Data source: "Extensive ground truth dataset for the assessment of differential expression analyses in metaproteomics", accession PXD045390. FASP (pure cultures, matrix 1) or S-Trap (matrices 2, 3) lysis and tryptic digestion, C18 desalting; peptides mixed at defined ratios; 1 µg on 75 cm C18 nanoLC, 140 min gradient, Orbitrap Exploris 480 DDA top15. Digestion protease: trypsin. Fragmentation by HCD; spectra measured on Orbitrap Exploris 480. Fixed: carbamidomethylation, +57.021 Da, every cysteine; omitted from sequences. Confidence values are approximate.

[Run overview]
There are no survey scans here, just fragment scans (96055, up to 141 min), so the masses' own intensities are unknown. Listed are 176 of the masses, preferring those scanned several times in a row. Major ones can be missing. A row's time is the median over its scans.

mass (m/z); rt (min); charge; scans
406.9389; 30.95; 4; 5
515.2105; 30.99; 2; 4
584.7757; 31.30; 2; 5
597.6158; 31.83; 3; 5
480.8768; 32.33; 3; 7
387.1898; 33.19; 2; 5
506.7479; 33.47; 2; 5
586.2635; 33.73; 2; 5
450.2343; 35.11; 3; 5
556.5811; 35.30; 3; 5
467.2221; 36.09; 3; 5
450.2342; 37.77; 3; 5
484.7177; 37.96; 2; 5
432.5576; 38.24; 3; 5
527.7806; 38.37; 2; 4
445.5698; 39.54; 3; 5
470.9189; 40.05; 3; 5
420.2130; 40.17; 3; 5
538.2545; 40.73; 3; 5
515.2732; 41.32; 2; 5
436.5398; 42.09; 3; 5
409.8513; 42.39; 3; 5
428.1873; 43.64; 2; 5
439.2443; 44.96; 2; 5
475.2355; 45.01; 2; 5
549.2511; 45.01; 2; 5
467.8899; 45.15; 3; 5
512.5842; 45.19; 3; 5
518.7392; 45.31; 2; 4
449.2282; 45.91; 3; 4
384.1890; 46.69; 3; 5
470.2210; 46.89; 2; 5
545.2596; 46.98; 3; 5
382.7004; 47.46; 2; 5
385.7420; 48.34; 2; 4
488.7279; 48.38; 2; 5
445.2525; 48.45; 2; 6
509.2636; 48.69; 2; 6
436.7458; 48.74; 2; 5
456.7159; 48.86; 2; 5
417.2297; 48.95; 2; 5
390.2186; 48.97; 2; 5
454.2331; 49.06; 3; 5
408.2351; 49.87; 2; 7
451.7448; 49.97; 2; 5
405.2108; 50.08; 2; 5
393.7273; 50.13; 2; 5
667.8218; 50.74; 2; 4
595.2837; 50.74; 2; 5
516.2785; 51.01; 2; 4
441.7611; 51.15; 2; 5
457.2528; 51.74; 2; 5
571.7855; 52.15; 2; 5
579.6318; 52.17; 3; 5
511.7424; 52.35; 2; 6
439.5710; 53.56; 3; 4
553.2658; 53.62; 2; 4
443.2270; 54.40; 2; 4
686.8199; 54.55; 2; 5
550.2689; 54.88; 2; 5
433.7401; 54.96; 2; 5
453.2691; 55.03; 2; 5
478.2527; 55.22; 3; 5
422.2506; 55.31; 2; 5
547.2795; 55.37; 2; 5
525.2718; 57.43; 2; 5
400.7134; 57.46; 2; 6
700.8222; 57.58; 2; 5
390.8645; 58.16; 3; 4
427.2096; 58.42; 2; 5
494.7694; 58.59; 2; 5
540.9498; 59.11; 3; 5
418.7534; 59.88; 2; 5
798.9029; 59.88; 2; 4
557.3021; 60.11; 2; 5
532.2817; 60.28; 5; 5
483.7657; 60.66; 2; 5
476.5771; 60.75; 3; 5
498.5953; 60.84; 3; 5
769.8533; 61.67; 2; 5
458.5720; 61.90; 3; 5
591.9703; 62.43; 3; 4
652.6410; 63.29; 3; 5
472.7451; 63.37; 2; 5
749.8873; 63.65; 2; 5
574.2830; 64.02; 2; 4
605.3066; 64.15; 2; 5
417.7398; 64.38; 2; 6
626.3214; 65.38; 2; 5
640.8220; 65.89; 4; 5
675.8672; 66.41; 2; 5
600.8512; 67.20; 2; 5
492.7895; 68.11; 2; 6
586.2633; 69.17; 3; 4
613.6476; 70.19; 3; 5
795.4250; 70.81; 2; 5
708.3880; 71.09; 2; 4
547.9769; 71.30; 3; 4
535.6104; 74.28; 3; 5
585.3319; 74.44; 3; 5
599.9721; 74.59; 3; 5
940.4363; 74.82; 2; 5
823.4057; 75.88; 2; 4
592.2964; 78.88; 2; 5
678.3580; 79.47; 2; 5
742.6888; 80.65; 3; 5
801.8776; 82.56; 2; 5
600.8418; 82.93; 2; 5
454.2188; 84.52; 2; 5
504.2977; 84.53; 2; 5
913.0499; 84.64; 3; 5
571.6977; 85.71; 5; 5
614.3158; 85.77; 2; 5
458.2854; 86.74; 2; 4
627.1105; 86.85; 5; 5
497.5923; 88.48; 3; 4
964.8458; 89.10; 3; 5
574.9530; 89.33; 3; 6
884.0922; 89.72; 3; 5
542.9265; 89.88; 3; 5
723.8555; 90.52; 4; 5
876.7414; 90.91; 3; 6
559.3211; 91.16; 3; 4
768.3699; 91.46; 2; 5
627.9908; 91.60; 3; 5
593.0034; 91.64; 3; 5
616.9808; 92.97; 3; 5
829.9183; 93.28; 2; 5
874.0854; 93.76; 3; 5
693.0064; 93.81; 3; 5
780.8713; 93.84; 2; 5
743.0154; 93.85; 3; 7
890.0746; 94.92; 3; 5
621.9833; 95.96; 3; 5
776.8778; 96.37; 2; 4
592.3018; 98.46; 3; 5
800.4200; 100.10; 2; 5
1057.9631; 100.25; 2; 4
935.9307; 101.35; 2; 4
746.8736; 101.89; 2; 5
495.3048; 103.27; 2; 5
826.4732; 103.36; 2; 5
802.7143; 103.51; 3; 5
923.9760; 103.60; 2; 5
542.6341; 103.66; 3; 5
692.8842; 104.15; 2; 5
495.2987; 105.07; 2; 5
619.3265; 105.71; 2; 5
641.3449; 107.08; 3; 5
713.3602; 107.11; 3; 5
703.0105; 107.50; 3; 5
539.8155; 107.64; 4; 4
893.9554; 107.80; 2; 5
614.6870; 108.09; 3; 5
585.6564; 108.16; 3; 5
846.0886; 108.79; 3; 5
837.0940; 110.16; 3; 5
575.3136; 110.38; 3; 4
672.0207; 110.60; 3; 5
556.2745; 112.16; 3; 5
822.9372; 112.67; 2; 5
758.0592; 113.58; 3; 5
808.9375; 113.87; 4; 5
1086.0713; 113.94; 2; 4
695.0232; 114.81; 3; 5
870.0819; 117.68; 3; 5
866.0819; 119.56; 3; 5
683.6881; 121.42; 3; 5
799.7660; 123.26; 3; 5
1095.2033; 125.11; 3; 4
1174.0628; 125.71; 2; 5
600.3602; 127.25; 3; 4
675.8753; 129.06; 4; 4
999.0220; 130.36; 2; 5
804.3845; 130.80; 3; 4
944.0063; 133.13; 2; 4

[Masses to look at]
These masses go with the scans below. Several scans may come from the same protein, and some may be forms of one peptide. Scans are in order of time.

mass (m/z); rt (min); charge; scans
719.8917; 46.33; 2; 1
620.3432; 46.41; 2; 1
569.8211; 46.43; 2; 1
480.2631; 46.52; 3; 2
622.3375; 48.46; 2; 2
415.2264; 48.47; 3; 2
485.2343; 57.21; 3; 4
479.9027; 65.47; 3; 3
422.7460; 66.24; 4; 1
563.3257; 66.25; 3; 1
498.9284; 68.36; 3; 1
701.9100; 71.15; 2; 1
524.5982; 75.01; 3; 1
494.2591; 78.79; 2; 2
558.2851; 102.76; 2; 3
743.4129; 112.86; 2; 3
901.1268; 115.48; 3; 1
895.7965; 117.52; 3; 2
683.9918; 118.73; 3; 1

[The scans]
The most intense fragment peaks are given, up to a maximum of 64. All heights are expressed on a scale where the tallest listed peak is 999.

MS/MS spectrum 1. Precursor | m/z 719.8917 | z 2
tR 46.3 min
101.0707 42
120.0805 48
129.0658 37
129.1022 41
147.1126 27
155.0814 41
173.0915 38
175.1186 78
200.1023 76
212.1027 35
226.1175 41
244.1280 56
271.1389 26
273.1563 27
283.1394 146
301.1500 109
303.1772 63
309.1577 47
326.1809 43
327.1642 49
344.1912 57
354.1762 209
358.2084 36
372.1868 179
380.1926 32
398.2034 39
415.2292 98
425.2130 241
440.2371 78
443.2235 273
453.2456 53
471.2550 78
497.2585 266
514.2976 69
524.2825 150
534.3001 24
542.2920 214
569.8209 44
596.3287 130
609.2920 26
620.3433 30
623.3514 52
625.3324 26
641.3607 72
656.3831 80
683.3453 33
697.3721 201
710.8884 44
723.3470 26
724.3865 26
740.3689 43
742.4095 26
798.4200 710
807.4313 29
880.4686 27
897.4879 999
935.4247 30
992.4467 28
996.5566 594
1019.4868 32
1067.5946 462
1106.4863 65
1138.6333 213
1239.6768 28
Peak identities: {"175.1186": "y(1)+", "303.1772": "y(2)+", "440.2371": "y(3)+", "497.2585": "y(4)+", "596.3287": "y(5)+", "697.3721": "y(6)+", "798.4200": "y(7)+", "897.4879": "y(8)+", "996.5566": "y(9)+", "1067.5946": "y(10)+", "534.3001": "y(10)++", "1138.6333": "y(11)+", "569.8209": "y(11)++", "1239.6768": "y(12)+", "620.3433": "y(12)++", "129.0658": "b(2)+", "200.1023": "b(3)+", "301.1500": "b(4)+", "372.1868": "b(5)+", "443.2235": "b(6)+", "542.2920": "b(7)+", "641.3607": "b(8)+", "742.4095": "b(9)+", "880.4686": "y(8)-NH3+", "283.1394": "b(4)-H2O+", "354.1762": "b(5)-H2O+", "425.2130": "b(6)-H2O+", "524.2825": "b(7)-H2O+", "623.3514": "b(8)-H2O+", "101.0707": "a(2)+", "273.1563": "a(4)+", "344.1912": "a(5)+", "415.2292": "a(6)+", "514.2976": "a(7)+", "710.8884": "p-H2O++", "155.0814": "AT-H2O internal", "173.0915": "AT internal", "226.1175": "ATA-H2O internal", "244.1280": "ATA internal"}
Best hit: AGATAAVVTTVGHQR, 99%
Source protein: Beta-ketoacyl-ACP synthase (E0H31_02310, Q8KST9, Rhizobium leguminosarum)

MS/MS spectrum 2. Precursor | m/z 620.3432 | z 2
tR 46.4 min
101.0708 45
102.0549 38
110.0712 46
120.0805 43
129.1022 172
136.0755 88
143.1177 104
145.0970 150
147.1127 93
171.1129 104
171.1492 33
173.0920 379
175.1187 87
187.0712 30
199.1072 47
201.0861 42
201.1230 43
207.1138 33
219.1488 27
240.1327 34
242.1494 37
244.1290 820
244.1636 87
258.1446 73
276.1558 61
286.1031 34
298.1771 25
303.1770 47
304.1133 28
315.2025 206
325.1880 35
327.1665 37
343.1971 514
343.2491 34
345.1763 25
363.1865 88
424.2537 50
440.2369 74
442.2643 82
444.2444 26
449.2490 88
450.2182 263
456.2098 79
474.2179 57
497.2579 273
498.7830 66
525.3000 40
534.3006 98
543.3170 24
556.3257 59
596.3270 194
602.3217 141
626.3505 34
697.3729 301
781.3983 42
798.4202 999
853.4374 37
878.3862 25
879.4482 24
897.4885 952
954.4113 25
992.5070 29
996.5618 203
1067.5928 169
Compared with scan 1, the neutral mass is about 199.10 Da lighter. The peaks in common include scan 1's y(4)+, y(5)+, y(6)+, y(7)+, y(8)+, y(9)+, y(10)+ and y(10)++. Shifted by that mass: scan 1's b(5)+ to 173.0920 (b(2)+ here), b(6)+ to 244.1290 (b(3)+ here), b(7)+ to 343.1971 (b(4)+ here), b(8)+ to 442.2643 (b(5)+ here), b(9)+ to 543.3170 (b(6)+ here).
Peak identities: {"175.1187": "y(1)+", "303.1770": "y(2)+", "440.2369": "y(3)+", "497.2579": "y(4)+", "596.3270": "y(5)+", "697.3729": "y(6)+", "798.4202": "y(7)+", "897.4885": "y(8)+", "449.2490": "y(8)++", "996.5618": "y(9)+", "498.7830": "y(9)++", "1067.5928": "y(10)+", "534.3006": "y(10)++", "173.0920": "b(2)+", "244.1290": "b(3)+", "343.1971": "b(4)+", "442.2643": "b(5)+", "543.3170": "b(6)+", "781.3983": "y(7)-NH3+", "325.1880": "b(4)-H2O+", "424.2537": "b(5)-H2O+", "525.3000": "b(6)-H2O+", "626.3505": "b(7)-H2O+", "145.0970": "a(2)+", "315.2025": "a(4)+", "143.1177": "AV-CO internal", "171.1129": "AV internal", "201.1230": "VT internal", "240.1327": "TVG-H2O internal", "242.1494": "AAV internal", "258.1446": "TVG internal", "101.0708": "immonium Q", "110.0712": "immonium H"}
Best hit: TAAVVTTVGHQR, 99%
Source protein: Beta-ketoacyl-ACP synthase (E0H31_02310, Q8KST9, Rhizobium leguminosarum)

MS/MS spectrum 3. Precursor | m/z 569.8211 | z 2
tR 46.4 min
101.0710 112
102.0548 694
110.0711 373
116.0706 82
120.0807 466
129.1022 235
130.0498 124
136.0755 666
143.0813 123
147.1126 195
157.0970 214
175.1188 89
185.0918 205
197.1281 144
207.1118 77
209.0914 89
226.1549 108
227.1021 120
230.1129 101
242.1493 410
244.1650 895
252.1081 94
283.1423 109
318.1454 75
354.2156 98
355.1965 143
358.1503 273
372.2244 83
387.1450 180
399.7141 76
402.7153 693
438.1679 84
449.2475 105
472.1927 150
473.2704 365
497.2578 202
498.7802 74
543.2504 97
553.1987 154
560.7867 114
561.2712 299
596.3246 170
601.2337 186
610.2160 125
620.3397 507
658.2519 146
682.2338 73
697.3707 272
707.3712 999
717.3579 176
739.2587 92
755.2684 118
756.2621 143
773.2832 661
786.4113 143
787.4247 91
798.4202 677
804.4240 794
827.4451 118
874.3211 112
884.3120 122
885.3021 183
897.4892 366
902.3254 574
Relative to scan 2, this peptide measures about 101.04 Da lighter. Shared peaks include scan 2's y(1)+, y(4)+, y(5)+, y(6)+, y(7)+, y(8)+, y(8)++ and y(9)++. Moved by the same mass: that scan's b(3)+ to 143.0813 (b(2)+ here), b(4)+ to 242.1493 (b(3)+ here).
Peak identities: {"175.1188": "y(1)+", "497.2578": "y(4)+", "596.3246": "y(5)+", "697.3707": "y(6)+", "798.4202": "y(7)+", "399.7141": "y(7)++", "897.4892": "y(8)+", "449.2475": "y(8)++", "498.7802": "y(9)++", "143.0813": "b(2)+", "242.1493": "b(3)+", "101.0710": "immonium Q", "110.0711": "immonium H"}
Best hit: AAVVTTVGHQR, 99%
Source protein: Beta-ketoacyl-ACP synthase (E0H31_02310, Q8KST9, Rhizobium leguminosarum)

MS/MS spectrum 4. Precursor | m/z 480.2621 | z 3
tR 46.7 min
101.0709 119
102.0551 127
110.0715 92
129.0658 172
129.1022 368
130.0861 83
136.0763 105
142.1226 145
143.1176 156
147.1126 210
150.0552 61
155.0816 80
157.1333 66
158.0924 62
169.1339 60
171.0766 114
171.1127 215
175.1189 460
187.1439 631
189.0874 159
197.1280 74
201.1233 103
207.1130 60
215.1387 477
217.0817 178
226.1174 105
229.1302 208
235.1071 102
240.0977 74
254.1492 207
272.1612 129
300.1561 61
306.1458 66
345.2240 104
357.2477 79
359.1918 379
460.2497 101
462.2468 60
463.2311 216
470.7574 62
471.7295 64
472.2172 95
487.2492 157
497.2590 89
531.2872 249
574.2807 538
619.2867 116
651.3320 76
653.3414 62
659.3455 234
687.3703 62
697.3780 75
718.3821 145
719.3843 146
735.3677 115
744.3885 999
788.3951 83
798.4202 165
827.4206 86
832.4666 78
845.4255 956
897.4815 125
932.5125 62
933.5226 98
Same neutral mass as scan 1, at another charge and at about the same time. Shared peaks include scan 1's b(2)+, y(1)+, y(4)+, y(6)+, y(7)+ and y(8)+.
Peak identities: {"175.1189": "y(1)+", "497.2590": "y(4)+", "697.3780": "y(6)+", "798.4202": "y(7)+", "897.4815": "y(8)+", "129.0658": "b(2)+", "158.0924": "y(1)-NH3+", "101.0709": "a(2)+", "110.0715": "immonium H"}
Best hit: AGATAAVVTTVGHQR, 90%
Source protein: Beta-ketoacyl-ACP synthase (E0H31_02310, Q8KST9, Rhizobium leguminosarum)
Probably co-isolated: ITGISGAPDK (2+, m/z 479.76): y(1)+ 147.1126, b(2)+ 215.1387, b(3)+ 272.1612, y(3)+ 359.1918, y(5)+ 487.2492, y(6)+ 574.2807, y(7)+ 687.3703, y(8)+ 744.3885

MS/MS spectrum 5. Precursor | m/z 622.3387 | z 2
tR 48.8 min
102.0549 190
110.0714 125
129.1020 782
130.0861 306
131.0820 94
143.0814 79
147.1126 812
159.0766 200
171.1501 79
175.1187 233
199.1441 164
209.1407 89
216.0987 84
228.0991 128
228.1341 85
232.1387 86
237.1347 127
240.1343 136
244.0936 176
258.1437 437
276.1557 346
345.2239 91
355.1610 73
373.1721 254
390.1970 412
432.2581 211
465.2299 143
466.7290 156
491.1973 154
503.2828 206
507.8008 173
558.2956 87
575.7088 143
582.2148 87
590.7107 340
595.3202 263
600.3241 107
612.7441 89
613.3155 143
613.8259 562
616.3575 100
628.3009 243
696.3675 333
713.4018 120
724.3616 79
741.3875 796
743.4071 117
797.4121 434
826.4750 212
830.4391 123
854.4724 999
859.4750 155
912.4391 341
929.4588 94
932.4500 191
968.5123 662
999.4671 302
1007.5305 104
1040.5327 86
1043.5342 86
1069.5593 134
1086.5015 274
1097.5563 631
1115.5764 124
Peak identities: {"147.1126": "y(1)+", "276.1557": "y(2)+", "390.1970": "y(3)+", "503.2828": "y(4)+", "616.3575": "y(5)+", "507.8008": "y(8)++", "628.3009": "b(5)+", "741.3875": "b(6)+", "854.4724": "b(7)+", "968.5123": "b(8)+", "1097.5563": "b(9)+", "129.1020": "y(1)-H2O+", "130.0861": "y(1)-NH3+", "258.1437": "y(2)-H2O+", "373.1721": "y(3)-NH3+", "724.3616": "b(6)-NH3+", "826.4750": "a(7)+", "1069.5593": "a(9)+", "613.8259": "p-NH3++", "216.0987": "NE-CO internal", "228.1341": "LN internal", "244.0936": "NE internal", "102.0549": "immonium E"}
Best hit: NDRELLLNEK, 99%
Source protein: Beta-ketoacyl-ACP synthase (E0H31_02310, Q8KST9, Rhizobium leguminosarum)

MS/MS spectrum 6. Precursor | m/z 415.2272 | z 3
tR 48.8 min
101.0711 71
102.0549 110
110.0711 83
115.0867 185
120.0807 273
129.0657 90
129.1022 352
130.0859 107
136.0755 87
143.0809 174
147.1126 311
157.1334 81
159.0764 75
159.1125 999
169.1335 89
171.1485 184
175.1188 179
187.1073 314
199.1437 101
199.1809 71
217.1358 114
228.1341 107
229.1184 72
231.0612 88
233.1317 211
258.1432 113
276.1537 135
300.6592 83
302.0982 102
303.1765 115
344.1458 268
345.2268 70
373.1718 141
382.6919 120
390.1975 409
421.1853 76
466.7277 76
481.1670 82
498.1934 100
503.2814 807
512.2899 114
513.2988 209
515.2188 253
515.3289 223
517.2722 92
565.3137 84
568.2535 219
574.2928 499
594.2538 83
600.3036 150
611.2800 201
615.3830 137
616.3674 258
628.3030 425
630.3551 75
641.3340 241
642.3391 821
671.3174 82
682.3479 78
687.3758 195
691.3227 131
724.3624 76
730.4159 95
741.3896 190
The same neutral mass as scan 5, in a different charge state and at about the same time. The peaks in common include that scan's b(5)+, b(6)+, y(1)+, y(2)+, y(3)+, y(4)+ and y(5)+.
Peak identities: {"147.1126": "y(1)+", "276.1537": "y(2)+", "390.1975": "y(3)+", "503.2814": "y(4)+", "616.3674": "y(5)+", "565.3137": "y(9)++", "515.2188": "b(4)+", "628.3030": "b(5)+", "741.3896": "b(6)+", "129.1022": "y(1)-H2O+", "130.0859": "y(1)-NH3+", "258.1432": "y(2)-H2O+", "373.1718": "y(3)-NH3+", "498.1934": "b(4)-NH3+", "611.2800": "b(5)-NH3+", "724.3624": "b(6)-NH3+", "102.0549": "immonium E"}
Best hit: NDRELLLNEK, 99%
Source protein: Beta-ketoacyl-ACP synthase (E0H31_02310, Q8KST9, Rhizobium leguminosarum)
Probably co-isolated: AALGGDLGR (2+, m/z 415.23): b(2)+ 143.0809, y(1)+ 175.1188, y(3)+ 345.2268, y(5)+ 517.2722, y(6)+ 574.2928, y(7)+ 687.3758

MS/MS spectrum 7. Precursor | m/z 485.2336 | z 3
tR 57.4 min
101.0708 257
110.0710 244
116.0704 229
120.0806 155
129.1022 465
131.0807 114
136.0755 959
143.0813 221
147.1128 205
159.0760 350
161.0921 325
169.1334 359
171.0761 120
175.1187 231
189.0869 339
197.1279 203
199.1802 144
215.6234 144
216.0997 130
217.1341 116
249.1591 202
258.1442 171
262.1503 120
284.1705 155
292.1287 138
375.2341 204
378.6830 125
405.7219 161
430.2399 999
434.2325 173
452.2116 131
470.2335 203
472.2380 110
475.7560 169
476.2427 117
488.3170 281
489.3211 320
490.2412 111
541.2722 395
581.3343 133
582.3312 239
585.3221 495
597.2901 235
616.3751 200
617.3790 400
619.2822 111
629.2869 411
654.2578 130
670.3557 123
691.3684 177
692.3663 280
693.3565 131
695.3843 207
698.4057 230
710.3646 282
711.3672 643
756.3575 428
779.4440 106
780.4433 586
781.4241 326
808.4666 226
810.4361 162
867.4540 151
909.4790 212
Peak identities: {"175.1187": "y(1)+", "490.2412": "y(4)+", "619.2822": "y(5)+", "756.3575": "y(6)+", "378.6830": "y(6)++", "629.2869": "y(11)++", "452.2116": "y(12)+++", "197.1279": "b(2)+", "597.2901": "y(11)-CH4SO++", "169.1334": "a(2)+", "110.0710": "immonium H", "120.0806": "immonium F"}
Best hit: VPPFDAAHEAPM(ox)R, 90%
Source protein: Beta-ketoacyl-ACP synthase (E0H31_02310, Q8KST9, Rhizobium leguminosarum)
Probably co-isolated: STYQILSR (2+, m/z 484.26): b(2)+ 189.0869, y(2)+ 262.1503, y(3)+ 375.2341, y(4)+ 488.3170, y(5)+ 616.3751, y(6)+ 779.4440

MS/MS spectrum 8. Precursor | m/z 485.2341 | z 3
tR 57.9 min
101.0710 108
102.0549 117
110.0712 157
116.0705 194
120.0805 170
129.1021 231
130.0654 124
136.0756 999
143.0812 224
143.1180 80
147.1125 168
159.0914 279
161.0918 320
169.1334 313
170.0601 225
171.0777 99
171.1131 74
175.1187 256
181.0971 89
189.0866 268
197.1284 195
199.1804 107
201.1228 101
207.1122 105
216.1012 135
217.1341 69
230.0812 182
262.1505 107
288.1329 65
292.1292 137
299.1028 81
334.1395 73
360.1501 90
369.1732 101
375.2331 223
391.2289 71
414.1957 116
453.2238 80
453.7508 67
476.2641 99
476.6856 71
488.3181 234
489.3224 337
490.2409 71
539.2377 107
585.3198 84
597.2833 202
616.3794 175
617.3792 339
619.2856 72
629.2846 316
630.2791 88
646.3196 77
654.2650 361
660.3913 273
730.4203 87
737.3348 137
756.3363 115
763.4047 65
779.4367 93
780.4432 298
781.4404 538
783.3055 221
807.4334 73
Same precursor as scan 7 and at about the same time. The peaks in common include scan 7's b(2)+, y(1)+, y(4)+, y(5)+ and y(11)++.
Peak identities: {"175.1187": "y(1)+", "490.2409": "y(4)+", "619.2856": "y(5)+", "756.3363": "y(6)+", "414.1957": "y(7)++", "629.2846": "y(11)++", "197.1284": "b(2)+", "597.2833": "y(11)-CH4SO++", "169.1334": "a(2)+", "102.0549": "immonium E", "110.0712": "immonium H", "120.0805": "immonium F"}
Best hit: VPPFDAAHEAPM(ox)R, 99%
Source protein: Beta-ketoacyl-ACP synthase (E0H31_02310, Q8KST9, Rhizobium leguminosarum)
Probably co-isolated: STYQILSR (2+, m/z 484.26): b(2)+ 189.0866, y(2)+ 262.1505, y(3)+ 375.2331, y(4)+ 488.3181, y(5)+ 616.3794, y(6)+ 779.4367

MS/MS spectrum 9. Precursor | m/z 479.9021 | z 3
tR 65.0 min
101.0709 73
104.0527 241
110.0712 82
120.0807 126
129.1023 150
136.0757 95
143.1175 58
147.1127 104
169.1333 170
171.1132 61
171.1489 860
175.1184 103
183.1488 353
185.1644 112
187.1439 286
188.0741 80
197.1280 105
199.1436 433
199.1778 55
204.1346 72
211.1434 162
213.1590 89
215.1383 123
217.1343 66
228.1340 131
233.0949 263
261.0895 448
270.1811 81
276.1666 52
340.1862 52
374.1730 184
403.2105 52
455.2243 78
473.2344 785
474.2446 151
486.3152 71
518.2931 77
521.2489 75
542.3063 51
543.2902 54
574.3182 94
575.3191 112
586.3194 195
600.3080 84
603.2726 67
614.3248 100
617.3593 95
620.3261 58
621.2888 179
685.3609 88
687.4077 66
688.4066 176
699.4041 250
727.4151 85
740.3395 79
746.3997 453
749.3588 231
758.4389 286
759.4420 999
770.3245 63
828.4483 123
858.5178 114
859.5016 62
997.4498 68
Relative to scan 7, this peptide measures about 15.99 Da lighter. Shared peaks include that scan's b(2)+ and y(1)+. Shifted by that mass, divided by the ion's charge: scan 7's y(4)+ to 474.2446, y(11)++ to 621.2888.
Peak identities: {"175.1184": "y(1)+", "403.2105": "y(3)+", "474.2446": "y(4)+", "997.4498": "y(9)+", "621.2888": "y(11)++", "197.1280": "b(2)+", "276.1666": "b(3)-H2O+", "169.1333": "a(2)+", "104.0527": "immonium M", "110.0712": "immonium H", "120.0807": "immonium F"}
Best hit: VPPFDAAHEAPMR, 90%
Source protein: Beta-ketoacyl-ACP synthase (E0H31_02310, Q8KST9, Rhizobium leguminosarum)
Probably co-isolated: MEIIPGDGK (2+, m/z 480.25): y(1)+ 147.1127, y(2)+ 204.1346, b(2)+ 261.0895, b(3)+ 374.1730, y(5)+ 473.2344, y(6)+ 586.3194, y(7)+ 699.4041, y(8)+ 828.4483

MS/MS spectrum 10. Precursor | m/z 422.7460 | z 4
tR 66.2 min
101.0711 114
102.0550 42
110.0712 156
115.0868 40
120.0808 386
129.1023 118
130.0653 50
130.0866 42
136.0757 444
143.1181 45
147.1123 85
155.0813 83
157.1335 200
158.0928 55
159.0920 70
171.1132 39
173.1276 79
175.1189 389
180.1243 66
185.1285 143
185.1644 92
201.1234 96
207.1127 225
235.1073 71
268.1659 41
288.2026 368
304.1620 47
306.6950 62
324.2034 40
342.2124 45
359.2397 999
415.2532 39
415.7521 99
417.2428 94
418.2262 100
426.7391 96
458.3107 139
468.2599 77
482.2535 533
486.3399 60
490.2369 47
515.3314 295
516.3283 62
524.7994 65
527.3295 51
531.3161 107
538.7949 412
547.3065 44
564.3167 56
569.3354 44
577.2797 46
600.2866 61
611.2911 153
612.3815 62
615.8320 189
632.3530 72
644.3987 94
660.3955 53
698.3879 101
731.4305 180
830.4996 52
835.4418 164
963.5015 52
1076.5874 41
Peak identities: {"175.1189": "y(1)+", "288.2026": "y(2)+", "359.2397": "y(3)+", "180.1243": "y(3)++", "458.3107": "y(4)+", "515.3314": "y(5)+", "612.3815": "y(6)+", "306.6950": "y(6)++", "569.3354": "b(5)+", "698.3879": "b(6)+", "835.4418": "b(7)+", "418.2262": "b(7)++", "963.5015": "b(8)+", "482.2535": "b(8)++", "1076.5874": "b(9)+", "538.7949": "b(9)++", "615.8320": "b(11)++", "158.0928": "y(1)-NH3+", "342.2124": "y(3)-NH3+", "102.0550": "a(1)+", "143.1181": "AV-CO internal", "155.0813": "PG internal", "157.1335": "AI-CO internal", "171.1132": "AV internal", "185.1285": "AI internal", "268.1659": "LPG internal", "101.0711": "immonium Q", "110.0712": "immonium H"}
Best hit: ERAVLEHQLPGVAIR, 99%
Source protein: Beta-ketoacyl-ACP synthase (E0H31_02310, Q8KST9, Rhizobium leguminosarum)

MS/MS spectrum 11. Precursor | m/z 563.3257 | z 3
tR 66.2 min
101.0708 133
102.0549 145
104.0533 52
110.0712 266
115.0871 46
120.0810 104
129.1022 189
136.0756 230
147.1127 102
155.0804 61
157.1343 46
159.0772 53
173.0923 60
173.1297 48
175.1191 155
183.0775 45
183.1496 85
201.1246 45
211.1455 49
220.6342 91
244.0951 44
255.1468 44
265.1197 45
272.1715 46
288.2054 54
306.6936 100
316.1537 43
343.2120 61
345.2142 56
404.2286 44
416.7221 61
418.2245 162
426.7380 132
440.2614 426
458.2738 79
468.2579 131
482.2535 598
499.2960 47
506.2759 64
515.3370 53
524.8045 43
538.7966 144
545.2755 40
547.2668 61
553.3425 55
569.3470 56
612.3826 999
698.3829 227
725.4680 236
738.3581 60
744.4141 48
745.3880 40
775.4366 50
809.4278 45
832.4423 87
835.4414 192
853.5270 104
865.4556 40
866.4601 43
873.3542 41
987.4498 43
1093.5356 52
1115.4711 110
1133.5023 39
Same neutral mass as scan 10, at another charge and at about the same time. The peaks in common include scan 10's b(7)+, b(7)++, b(8)++, b(9)++, y(1)+, y(2)+, y(6)+ and y(6)++.
Peak identities: {"175.1191": "y(1)+", "288.2054": "y(2)+", "612.3826": "y(6)+", "306.6936": "y(6)++", "725.4680": "y(7)+", "853.5270": "y(8)+", "569.3470": "b(5)+", "698.3829": "b(6)+", "835.4414": "b(7)+", "418.2245": "b(7)++", "482.2535": "b(8)++", "538.7966": "b(9)++", "102.0549": "a(1)+", "155.0804": "PG internal", "183.1496": "LP-CO internal", "211.1455": "LP internal", "101.0708": "immonium Q", "110.0712": "immonium H"}
Best hit: ERAVLEHQLPGVAIR, 99%
Source protein: Beta-ketoacyl-ACP synthase (E0H31_02310, Q8KST9, Rhizobium leguminosarum)

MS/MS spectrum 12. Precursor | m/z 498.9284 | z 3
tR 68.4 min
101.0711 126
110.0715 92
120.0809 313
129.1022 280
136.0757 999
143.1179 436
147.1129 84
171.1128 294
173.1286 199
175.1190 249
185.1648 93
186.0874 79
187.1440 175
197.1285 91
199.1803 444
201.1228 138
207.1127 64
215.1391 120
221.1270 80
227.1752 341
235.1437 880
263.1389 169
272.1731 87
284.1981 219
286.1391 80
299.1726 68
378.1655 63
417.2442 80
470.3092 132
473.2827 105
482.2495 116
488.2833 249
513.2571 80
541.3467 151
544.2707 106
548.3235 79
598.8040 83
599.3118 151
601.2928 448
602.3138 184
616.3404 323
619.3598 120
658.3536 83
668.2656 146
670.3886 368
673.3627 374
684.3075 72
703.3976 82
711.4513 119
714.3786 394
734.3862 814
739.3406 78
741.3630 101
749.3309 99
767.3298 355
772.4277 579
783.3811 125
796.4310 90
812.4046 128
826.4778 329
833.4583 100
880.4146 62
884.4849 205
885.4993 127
Peak identities: {"175.1190": "y(1)+", "513.2571": "y(4)+", "741.3630": "y(6)+", "812.4046": "y(7)+", "598.8040": "y(11)++", "186.0874": "b(2)+", "299.1726": "b(3)+", "101.0711": "a(1)+", "110.0715": "immonium H"}
Best hit: QGIPSSLADLNSHR, 60% / AGAHTNDVIQALER, 20%
More than one peptide fits the precursor and some of the fragments.
Source protein: HTH-type transcriptional regulator TtuA (RL0360, Q1MMF1, Rhizobium johnstonii), if the peptide is right
Probably co-isolated: YVDAIM(ox)IR (2+, m/z 498.76): b(2)+ 263.1389, b(3)+ 378.1655, y(4)+ 548.3235, y(5)+ 619.3598, y(6)+ 734.3862, y(7)+ 833.4583

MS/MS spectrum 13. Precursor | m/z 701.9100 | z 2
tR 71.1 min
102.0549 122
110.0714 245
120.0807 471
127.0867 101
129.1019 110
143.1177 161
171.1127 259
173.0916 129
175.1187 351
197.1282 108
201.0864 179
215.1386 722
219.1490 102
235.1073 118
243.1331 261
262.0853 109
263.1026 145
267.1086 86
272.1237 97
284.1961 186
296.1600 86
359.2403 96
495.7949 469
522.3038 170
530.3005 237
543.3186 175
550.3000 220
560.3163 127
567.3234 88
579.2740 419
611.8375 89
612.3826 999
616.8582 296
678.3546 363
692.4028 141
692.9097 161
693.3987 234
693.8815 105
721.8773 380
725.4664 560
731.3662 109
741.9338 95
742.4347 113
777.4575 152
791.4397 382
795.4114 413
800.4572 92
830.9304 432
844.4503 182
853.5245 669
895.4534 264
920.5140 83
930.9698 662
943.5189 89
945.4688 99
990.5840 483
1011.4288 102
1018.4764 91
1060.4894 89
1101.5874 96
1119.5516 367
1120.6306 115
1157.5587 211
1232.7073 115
Relative to scan 10, this peptide measures about 285.15 Da lighter. The peaks in common include that scan's y(1)+, y(3)+ and y(6)+. Moved by the same mass: scan 10's b(7)+ to 550.3000 (b(5)+ here), b(8)+ to 678.3546 (b(6)+ here), b(9)+ to 791.4397 (b(7)+ here).
Peak identities: {"175.1187": "y(1)+", "359.2403": "y(3)+", "612.3826": "y(6)+", "725.4664": "y(7)+", "853.5245": "y(8)+", "990.5840": "y(9)+", "495.7949": "y(9)++", "560.3163": "y(10)++", "1232.7073": "y(11)+", "616.8582": "y(11)++", "171.1127": "b(2)+", "284.1961": "b(3)+", "550.3000": "b(5)+", "678.3546": "b(6)+", "791.4397": "b(7)+", "143.1177": "a(2)+", "522.3038": "a(5)+", "692.9097": "p-H2O++", "693.3987": "p-NH3++", "215.1386": "LE-CO internal", "243.1331": "LE internal", "267.1086": "EH internal", "102.0549": "immonium E", "110.0714": "immonium H"}
Best hit: AVLEHQLPGVAIR, 99%
Source protein: Beta-ketoacyl-ACP synthase (E0H31_02310, Q8KST9, Rhizobium leguminosarum)

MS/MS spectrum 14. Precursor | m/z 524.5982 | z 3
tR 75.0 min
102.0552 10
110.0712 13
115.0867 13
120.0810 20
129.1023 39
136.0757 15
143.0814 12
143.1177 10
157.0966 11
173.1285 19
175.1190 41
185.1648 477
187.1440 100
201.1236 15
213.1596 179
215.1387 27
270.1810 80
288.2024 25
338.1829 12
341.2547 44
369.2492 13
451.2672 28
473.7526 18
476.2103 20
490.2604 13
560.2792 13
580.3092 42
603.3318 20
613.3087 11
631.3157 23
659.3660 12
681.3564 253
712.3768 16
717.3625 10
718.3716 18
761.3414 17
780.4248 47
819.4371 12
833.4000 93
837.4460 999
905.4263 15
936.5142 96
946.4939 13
Peak identities: {"175.1190": "y(1)+", "476.2103": "y(4)+", "761.3414": "y(7)+", "613.3087": "b(6)+", "712.3768": "b(7)+", "102.0552": "immonium E", "110.0712": "immonium H", "136.0757": "immonium Y"}
Best hit: GAHIYAVVDAVEGDR, 90%
Source protein: Beta-ketoacyl-ACP synthase (E0H31_02310, Q8KST9, Rhizobium leguminosarum)
Probably co-isolated: LVGVTEIYR (2+, m/z 525.30): b(2)+ 213.1596, b(3)+ 270.1810, y(2)+ 338.1829, b(4)+ 369.2492, y(3)+ 451.2672, y(4)+ 580.3092, y(5)+ 681.3564, y(6)+ 780.4248, y(7)+ 837.4460, y(8)+ 936.5142

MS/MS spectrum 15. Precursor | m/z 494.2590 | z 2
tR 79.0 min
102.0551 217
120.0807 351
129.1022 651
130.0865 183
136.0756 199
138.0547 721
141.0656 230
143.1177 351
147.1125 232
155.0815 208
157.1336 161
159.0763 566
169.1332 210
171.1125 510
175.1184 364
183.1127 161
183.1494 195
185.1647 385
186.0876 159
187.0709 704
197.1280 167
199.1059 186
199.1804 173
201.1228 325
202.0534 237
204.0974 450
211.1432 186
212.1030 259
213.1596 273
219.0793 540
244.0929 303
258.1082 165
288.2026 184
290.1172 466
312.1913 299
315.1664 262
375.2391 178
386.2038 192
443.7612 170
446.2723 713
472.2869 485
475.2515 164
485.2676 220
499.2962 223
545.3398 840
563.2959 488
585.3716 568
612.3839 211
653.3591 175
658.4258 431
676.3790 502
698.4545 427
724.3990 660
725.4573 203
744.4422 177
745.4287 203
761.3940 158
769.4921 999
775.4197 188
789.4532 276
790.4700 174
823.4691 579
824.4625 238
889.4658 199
Peak identities: {"204.0974": "y(2)+", "475.2515": "y(5)+", "187.0709": "b(2)+", "244.0929": "b(3)+", "186.0876": "y(2)-H2O+", "258.1082": "y(3)-NH3+", "159.0763": "a(2)+", "102.0551": "immonium E"}
Best hit: GEGVAVLSANA, 90%
Source protein: Beta-ketoacyl-ACP synthase (E0H31_02310, Q8KST9, Rhizobium leguminosarum)
Probably co-isolated: AGLKPDAAVIVATVR (3+, m/z 494.30): y(1)+ 175.1184, y(4)+ 446.2723, y(5)+ 545.3398, b(7)+ 653.3591, y(6)+ 658.4258, b(8)+ 724.3990, b(9)+ 823.4691

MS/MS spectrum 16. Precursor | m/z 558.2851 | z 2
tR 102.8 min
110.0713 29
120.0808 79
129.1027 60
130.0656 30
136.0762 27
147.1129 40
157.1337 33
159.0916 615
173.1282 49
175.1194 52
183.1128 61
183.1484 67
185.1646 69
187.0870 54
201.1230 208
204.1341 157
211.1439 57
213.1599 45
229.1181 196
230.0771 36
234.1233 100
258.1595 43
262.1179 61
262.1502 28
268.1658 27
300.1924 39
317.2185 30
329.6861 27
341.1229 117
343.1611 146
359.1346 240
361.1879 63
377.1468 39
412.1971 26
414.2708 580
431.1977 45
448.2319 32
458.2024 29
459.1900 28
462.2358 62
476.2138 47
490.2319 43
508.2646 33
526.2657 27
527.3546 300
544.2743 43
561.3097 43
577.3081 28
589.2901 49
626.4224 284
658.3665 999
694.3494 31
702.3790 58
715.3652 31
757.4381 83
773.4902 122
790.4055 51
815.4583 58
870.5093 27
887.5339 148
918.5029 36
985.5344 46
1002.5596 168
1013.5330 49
Peak identities: {"175.1194": "y(1)+", "262.1502": "y(2)+", "448.2319": "y(3)+", "561.3097": "y(4)+", "658.3665": "y(5)+", "329.6861": "y(5)++", "757.4381": "y(6)+", "359.1346": "b(3)+", "458.2024": "b(4)+", "431.1977": "y(3)-NH3+", "341.1229": "b(3)-H2O+", "159.0916": "immonium W"}
Best hit: GDWVPLWSR, 99%
Source protein: Beta-ketoacyl-ACP synthase (E0H31_02310, Q8KST9, Rhizobium leguminosarum)
Probably co-isolated: LDNFVLPIGK (2+, m/z 558.33): y(1)+ 147.1129, y(2)+ 204.1341, b(2)+ 229.1181, y(3)+ 317.2185, b(3)+ 343.1611, y(4)+ 414.2708, b(4)+ 490.2319, y(5)+ 527.3546, y(6)+ 626.4224, b(6)+ 702.3790, y(7)+ 773.4902, y(8)+ 887.5339, y(9)+ 1002.5596

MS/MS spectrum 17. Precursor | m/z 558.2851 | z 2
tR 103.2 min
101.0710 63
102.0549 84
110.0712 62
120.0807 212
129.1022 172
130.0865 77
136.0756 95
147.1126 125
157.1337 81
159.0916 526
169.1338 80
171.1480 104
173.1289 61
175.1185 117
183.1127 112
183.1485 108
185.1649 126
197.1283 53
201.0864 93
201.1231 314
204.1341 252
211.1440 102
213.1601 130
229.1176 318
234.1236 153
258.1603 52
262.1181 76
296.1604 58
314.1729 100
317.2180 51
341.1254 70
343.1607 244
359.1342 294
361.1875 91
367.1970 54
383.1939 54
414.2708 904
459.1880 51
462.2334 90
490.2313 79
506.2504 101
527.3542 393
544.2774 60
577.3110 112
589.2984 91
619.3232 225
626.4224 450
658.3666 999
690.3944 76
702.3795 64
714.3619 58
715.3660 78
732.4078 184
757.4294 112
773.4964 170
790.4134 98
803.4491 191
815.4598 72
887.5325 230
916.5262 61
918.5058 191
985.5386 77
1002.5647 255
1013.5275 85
The same precursor as scan 16 and at about the same time. Recurring here: scan 16's b(3)+, y(1)+, y(5)+ and y(6)+.
Peak identities: {"175.1185": "y(1)+", "658.3666": "y(5)+", "757.4294": "y(6)+", "359.1342": "b(3)+", "544.2774": "y(4)-NH3+", "341.1254": "b(3)-H2O+", "159.0916": "immonium W"}
Best hit: GDWVPLWSR, 90%
Source protein: Beta-ketoacyl-ACP synthase (E0H31_02310, Q8KST9, Rhizobium leguminosarum)
Probably co-isolated: LDNFVLPIGK (2+, m/z 558.33): y(1)+ 147.1126, y(2)+ 204.1341, b(2)+ 229.1176, y(3)+ 317.2180, b(3)+ 343.1607, y(4)+ 414.2708, b(4)+ 490.2313, y(5)+ 527.3542, b(5)+ 589.2984, y(6)+ 626.4224, b(6)+ 702.3795, y(7)+ 773.4964, y(8)+ 887.5325, y(9)+ 1002.5647

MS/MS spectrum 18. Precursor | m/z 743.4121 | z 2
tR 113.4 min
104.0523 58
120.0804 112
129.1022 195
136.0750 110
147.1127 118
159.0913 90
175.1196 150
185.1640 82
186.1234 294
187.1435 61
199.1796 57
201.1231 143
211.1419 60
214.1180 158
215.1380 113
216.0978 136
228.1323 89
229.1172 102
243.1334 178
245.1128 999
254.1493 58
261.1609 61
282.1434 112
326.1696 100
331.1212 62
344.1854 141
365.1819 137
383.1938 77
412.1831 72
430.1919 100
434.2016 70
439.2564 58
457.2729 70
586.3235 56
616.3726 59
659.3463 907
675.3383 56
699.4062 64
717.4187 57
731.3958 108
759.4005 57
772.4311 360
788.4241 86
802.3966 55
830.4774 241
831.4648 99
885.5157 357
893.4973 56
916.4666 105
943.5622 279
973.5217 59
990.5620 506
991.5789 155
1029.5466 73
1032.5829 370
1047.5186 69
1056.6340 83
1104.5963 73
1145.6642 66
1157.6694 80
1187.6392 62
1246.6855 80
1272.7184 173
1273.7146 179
Peak identities: {"175.1196": "y(1)+", "616.3726": "y(5)+", "731.3958": "y(6)+", "830.4774": "y(7)+", "943.5622": "y(8)+", "1056.6340": "y(9)+", "1157.6694": "y(10)+", "1272.7184": "y(11)+", "214.1180": "b(2)+", "430.1919": "b(4)+", "412.1831": "b(4)-H2O+", "186.1234": "a(2)+", "1273.7146": "y(11)+ M+1"}
Best hit: NVDTLIVDEALKR, 99%
Source protein: Beta-ketoacyl-ACP synthase (E0H31_02310, Q8KST9, Rhizobium leguminosarum)

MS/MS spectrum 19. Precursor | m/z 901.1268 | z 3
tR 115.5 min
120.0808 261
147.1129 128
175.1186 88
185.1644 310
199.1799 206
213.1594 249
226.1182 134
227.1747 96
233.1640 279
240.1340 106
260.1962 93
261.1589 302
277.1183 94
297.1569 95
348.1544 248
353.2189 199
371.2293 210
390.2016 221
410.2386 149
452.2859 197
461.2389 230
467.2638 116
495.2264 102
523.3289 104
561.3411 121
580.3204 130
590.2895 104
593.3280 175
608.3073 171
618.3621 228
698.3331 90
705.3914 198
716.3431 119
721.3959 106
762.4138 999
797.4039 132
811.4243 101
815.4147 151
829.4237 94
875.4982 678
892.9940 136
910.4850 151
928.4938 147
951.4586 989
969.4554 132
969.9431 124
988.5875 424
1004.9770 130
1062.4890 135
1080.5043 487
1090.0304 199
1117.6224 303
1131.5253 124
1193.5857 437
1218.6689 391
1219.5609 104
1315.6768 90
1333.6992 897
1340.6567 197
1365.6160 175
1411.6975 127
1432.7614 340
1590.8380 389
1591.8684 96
Peak identities: {"175.1186": "y(1)+", "1131.5253": "y(11)+", "1365.6160": "y(13)+", "969.4554": "y(19)++", "1004.9770": "y(20)++", "1090.0304": "y(22)++", "227.1747": "b(2)+", "452.2859": "b(5)+", "523.3289": "b(6)+", "199.1799": "a(2)+", "120.0808": "immonium F"}
Best hit: LLGPAAGLAAESTAIFSGSTGM(ox)HDLAAR, 90%
Source protein: Beta-ketoacyl-ACP synthase (E0H31_02310, Q8KST9, Rhizobium leguminosarum)
Probably co-isolated: VLGTVDTEIIGSGPGFLK (2+, m/z 902.00): y(1)+ 147.1129, b(2)+ 213.1594, y(2)+ 260.1962, b(4)+ 371.2293, y(5)+ 561.3411, y(6)+ 618.3621, y(7)+ 705.3914, y(8)+ 762.4138, b(8)+ 815.4147, y(9)+ 875.4982, b(9)+ 928.4938, y(10)+ 988.5875, y(11)+ 1117.6224, y(12)+ 1218.6689, y(13)+ 1333.6992, y(14)+ 1432.7614, y(16)+ 1590.8380

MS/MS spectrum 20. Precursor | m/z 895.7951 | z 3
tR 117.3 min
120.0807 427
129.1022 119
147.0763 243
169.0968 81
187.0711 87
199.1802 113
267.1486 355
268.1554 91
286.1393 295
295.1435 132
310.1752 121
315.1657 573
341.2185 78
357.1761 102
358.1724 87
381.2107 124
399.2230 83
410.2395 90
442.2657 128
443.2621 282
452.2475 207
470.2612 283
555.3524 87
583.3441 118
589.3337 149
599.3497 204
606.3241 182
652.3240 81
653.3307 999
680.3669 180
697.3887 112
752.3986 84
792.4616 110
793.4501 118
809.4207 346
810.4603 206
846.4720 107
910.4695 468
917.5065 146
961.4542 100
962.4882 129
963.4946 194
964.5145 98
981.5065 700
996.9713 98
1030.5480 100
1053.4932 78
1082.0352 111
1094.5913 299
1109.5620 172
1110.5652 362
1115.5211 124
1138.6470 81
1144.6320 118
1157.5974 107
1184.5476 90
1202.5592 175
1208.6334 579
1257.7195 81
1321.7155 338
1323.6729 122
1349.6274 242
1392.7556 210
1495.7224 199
Relative to scan 19, the neutral mass is about 16.00 Da lighter. Shifted by that mass, divided by the ion's charge: that scan's y(11)+ to 1115.5211, y(13)+ to 1349.6274, y(19)++ to 961.4542, y(20)++ to 996.9713, y(22)++ to 1082.0352.
Peak identities: {"1115.5211": "y(11)+", "1202.5592": "y(12)+", "1349.6274": "y(13)+", "961.4542": "y(19)++", "996.9713": "y(20)++", "1082.0352": "y(22)++", "1184.5476": "y(12)-H2O+", "199.1802": "a(2)+", "120.0807": "immonium F"}
Best hit: LLGPAAGLAAESTAIFSGSTGMHDLAAR, 60%
Source protein: Beta-ketoacyl-ACP synthase (E0H31_02310, Q8KST9, Rhizobium leguminosarum), if the peptide is right
Probably co-isolated: EGVLALNLATGVPM(ox)VYK (2+, m/z 895.99): b(2)+ 187.0711, b(3)+ 286.1393, y(2)+ 310.1752, b(4)+ 399.2230, b(5)+ 470.2612, b(6)+ 583.3441, y(5)+ 653.3307, b(7)+ 697.3887, y(6)+ 752.3986, y(7)+ 809.4207, y(8)+ 910.4695, y(9)+ 981.5065, y(10)+ 1094.5913, b(12)+ 1138.6470, y(11)+ 1208.6334, y(12)+ 1321.7155, y(13)+ 1392.7556

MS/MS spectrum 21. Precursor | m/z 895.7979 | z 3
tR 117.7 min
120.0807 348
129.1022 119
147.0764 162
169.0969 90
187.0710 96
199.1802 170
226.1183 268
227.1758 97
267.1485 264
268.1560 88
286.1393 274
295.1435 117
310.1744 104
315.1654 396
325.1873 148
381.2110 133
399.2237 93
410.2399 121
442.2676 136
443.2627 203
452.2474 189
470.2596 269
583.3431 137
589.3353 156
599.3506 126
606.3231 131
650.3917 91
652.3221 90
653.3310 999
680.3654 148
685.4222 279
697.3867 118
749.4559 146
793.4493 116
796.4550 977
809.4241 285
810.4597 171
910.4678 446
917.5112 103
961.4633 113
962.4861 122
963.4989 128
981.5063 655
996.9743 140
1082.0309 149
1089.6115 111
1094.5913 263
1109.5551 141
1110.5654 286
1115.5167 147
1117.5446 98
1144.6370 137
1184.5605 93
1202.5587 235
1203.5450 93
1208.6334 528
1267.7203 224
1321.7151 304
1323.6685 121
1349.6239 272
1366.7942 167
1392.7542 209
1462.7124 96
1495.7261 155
Compared with scan 19, the neutral mass is about 15.99 Da lighter. The peaks in common include that scan's b(2)+. Shifted by that mass, divided by the ion's charge: that scan's y(11)+ to 1115.5167, y(13)+ to 1349.6239, y(19)++ to 961.4633, y(20)++ to 996.9743, y(22)++ to 1082.0309.
Peak identities: {"1115.5167": "y(11)+", "1202.5587": "y(12)+", "1349.6239": "y(13)+", "1462.7124": "y(14)+", "961.4633": "y(19)++", "996.9743": "y(20)++", "1082.0309": "y(22)++", "1117.5446": "y(23)++", "227.1758": "b(2)+", "1184.5605": "y(12)-H2O+", "199.1802": "a(2)+", "120.0807": "immonium F"}
Best hit: LLGPAAGLAAESTAIFSGSTGMHDLAAR, 90%
Source protein: Beta-ketoacyl-ACP synthase (E0H31_02310, Q8KST9, Rhizobium leguminosarum)
Probably co-isolated: EGVLALNLATGVPM(ox)VYK (2+, m/z 895.99): b(2)+ 187.0710, b(3)+ 286.1393, y(2)+ 310.1744, b(4)+ 399.2237, b(5)+ 470.2596, b(6)+ 583.3431, y(5)+ 653.3310, b(7)+ 697.3867, y(7)+ 809.4241, y(8)+ 910.4678, y(9)+ 981.5063, y(10)+ 1094.5913, y(11)+ 1208.6334, y(12)+ 1321.7151, y(13)+ 1392.7542

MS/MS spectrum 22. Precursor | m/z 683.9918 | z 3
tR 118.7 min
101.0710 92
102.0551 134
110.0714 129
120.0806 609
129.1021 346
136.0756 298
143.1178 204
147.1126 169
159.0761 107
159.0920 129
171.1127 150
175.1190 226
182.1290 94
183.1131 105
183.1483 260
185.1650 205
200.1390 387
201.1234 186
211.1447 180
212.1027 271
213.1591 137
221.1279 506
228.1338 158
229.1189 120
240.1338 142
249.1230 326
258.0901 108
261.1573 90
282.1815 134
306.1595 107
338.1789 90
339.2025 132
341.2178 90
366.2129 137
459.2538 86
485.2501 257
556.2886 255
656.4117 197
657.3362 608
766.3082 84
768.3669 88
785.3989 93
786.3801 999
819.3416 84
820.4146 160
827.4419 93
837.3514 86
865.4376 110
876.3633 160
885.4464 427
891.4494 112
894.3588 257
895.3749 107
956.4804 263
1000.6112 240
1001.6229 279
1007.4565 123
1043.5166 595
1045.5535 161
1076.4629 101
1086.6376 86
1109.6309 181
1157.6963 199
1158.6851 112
Peak identities: {"175.1190": "y(1)+", "338.1789": "y(2)+", "485.2501": "y(3)+", "556.2886": "y(4)+", "657.3362": "y(5)+", "786.3801": "y(6)+", "885.4464": "y(7)+", "956.4804": "y(8)+", "1043.5166": "y(9)+", "249.1230": "b(2)+", "766.3082": "b(7)+", "837.3514": "b(8)+", "894.3588": "b(9)+", "1007.4565": "b(10)+", "768.3669": "y(6)-H2O+", "819.3416": "b(8)-H2O+", "876.3633": "b(9)-H2O+", "1076.4629": "b(11)-H2O+", "221.1279": "a(2)+", "143.1178": "GI-CO internal", "159.0761": "SA internal", "171.1127": "GI internal", "183.1131": "IS-H2O internal", "201.1234": "IS internal", "229.1189": "VE internal", "102.0551": "immonium E", "120.0806": "immonium F", "136.0756": "immonium Y"}
Best hit: TFMGEEAAGISAVETAFYR, 99%
Source protein: Beta-ketoacyl-ACP synthase (E0H31_02310, Q8KST9, Rhizobium leguminosarum)

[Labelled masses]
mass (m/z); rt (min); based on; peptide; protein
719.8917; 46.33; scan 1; AGATAAVVTTVGHQR; Beta-ketoacyl-ACP synthase (Q8KST9)
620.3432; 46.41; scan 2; TAAVVTTVGHQR; Beta-ketoacyl-ACP synthase (Q8KST9)
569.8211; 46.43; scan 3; AAVVTTVGHQR; Beta-ketoacyl-ACP synthase (Q8KST9)
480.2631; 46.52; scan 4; AGATAAVVTTVGHQR; Beta-ketoacyl-ACP synthase (Q8KST9)
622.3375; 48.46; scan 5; NDRELLLNEK; Beta-ketoacyl-ACP synthase (Q8KST9)
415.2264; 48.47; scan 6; NDRELLLNEK; Beta-ketoacyl-ACP synthase (Q8KST9)
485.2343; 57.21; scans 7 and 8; VPPFDAAHEAPM(ox)R; Beta-ketoacyl-ACP synthase (Q8KST9)
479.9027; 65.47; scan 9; VPPFDAAHEAPMR; Beta-ketoacyl-ACP synthase (Q8KST9)
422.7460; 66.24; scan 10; ERAVLEHQLPGVAIR; Beta-ketoacyl-ACP synthase (Q8KST9)
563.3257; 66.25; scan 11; ERAVLEHQLPGVAIR; Beta-ketoacyl-ACP synthase (Q8KST9)
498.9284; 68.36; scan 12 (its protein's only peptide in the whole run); QGIPSSLADLNSHR (uncertain); HTH-type transcriptional regulator TtuA (Q1MMF1), if the peptide is right (rests on one peptide)
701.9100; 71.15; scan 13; AVLEHQLPGVAIR; Beta-ketoacyl-ACP synthase (Q8KST9)
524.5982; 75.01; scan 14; GAHIYAVVDAVEGDR; Beta-ketoacyl-ACP synthase (Q8KST9)
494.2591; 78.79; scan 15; GEGVAVLSANA; Beta-ketoacyl-ACP synthase (Q8KST9)
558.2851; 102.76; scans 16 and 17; GDWVPLWSR; Beta-ketoacyl-ACP synthase (Q8KST9)
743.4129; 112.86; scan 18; NVDTLIVDEALKR; Beta-ketoacyl-ACP synthase (Q8KST9)
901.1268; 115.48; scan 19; LLGPAAGLAAESTAIFSGSTGM(ox)HDLAAR; Beta-ketoacyl-ACP synthase (Q8KST9)
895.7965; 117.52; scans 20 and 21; LLGPAAGLAAESTAIFSGSTGMHDLAAR; Beta-ketoacyl-ACP synthase (Q8KST9)
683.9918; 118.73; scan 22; TFMGEEAAGISAVETAFYR; Beta-ketoacyl-ACP synthase (Q8KST9)

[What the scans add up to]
- Scans 1, 2, 3, 4, 5, 6, 7, 8, 9, 10, 11, 13, 14, 15, 16, 17, 18, 19, 21 and 22: 13 peptides of Beta-ketoacyl-ACP synthase (E0H31_02310, Q8KST9, Rhizobium leguminosarum). These scans cover residues 115-137, 171-189, 224-232, 261-275, 290-332 and 363-401 of its 401 residues. Scan 20 may belong here too.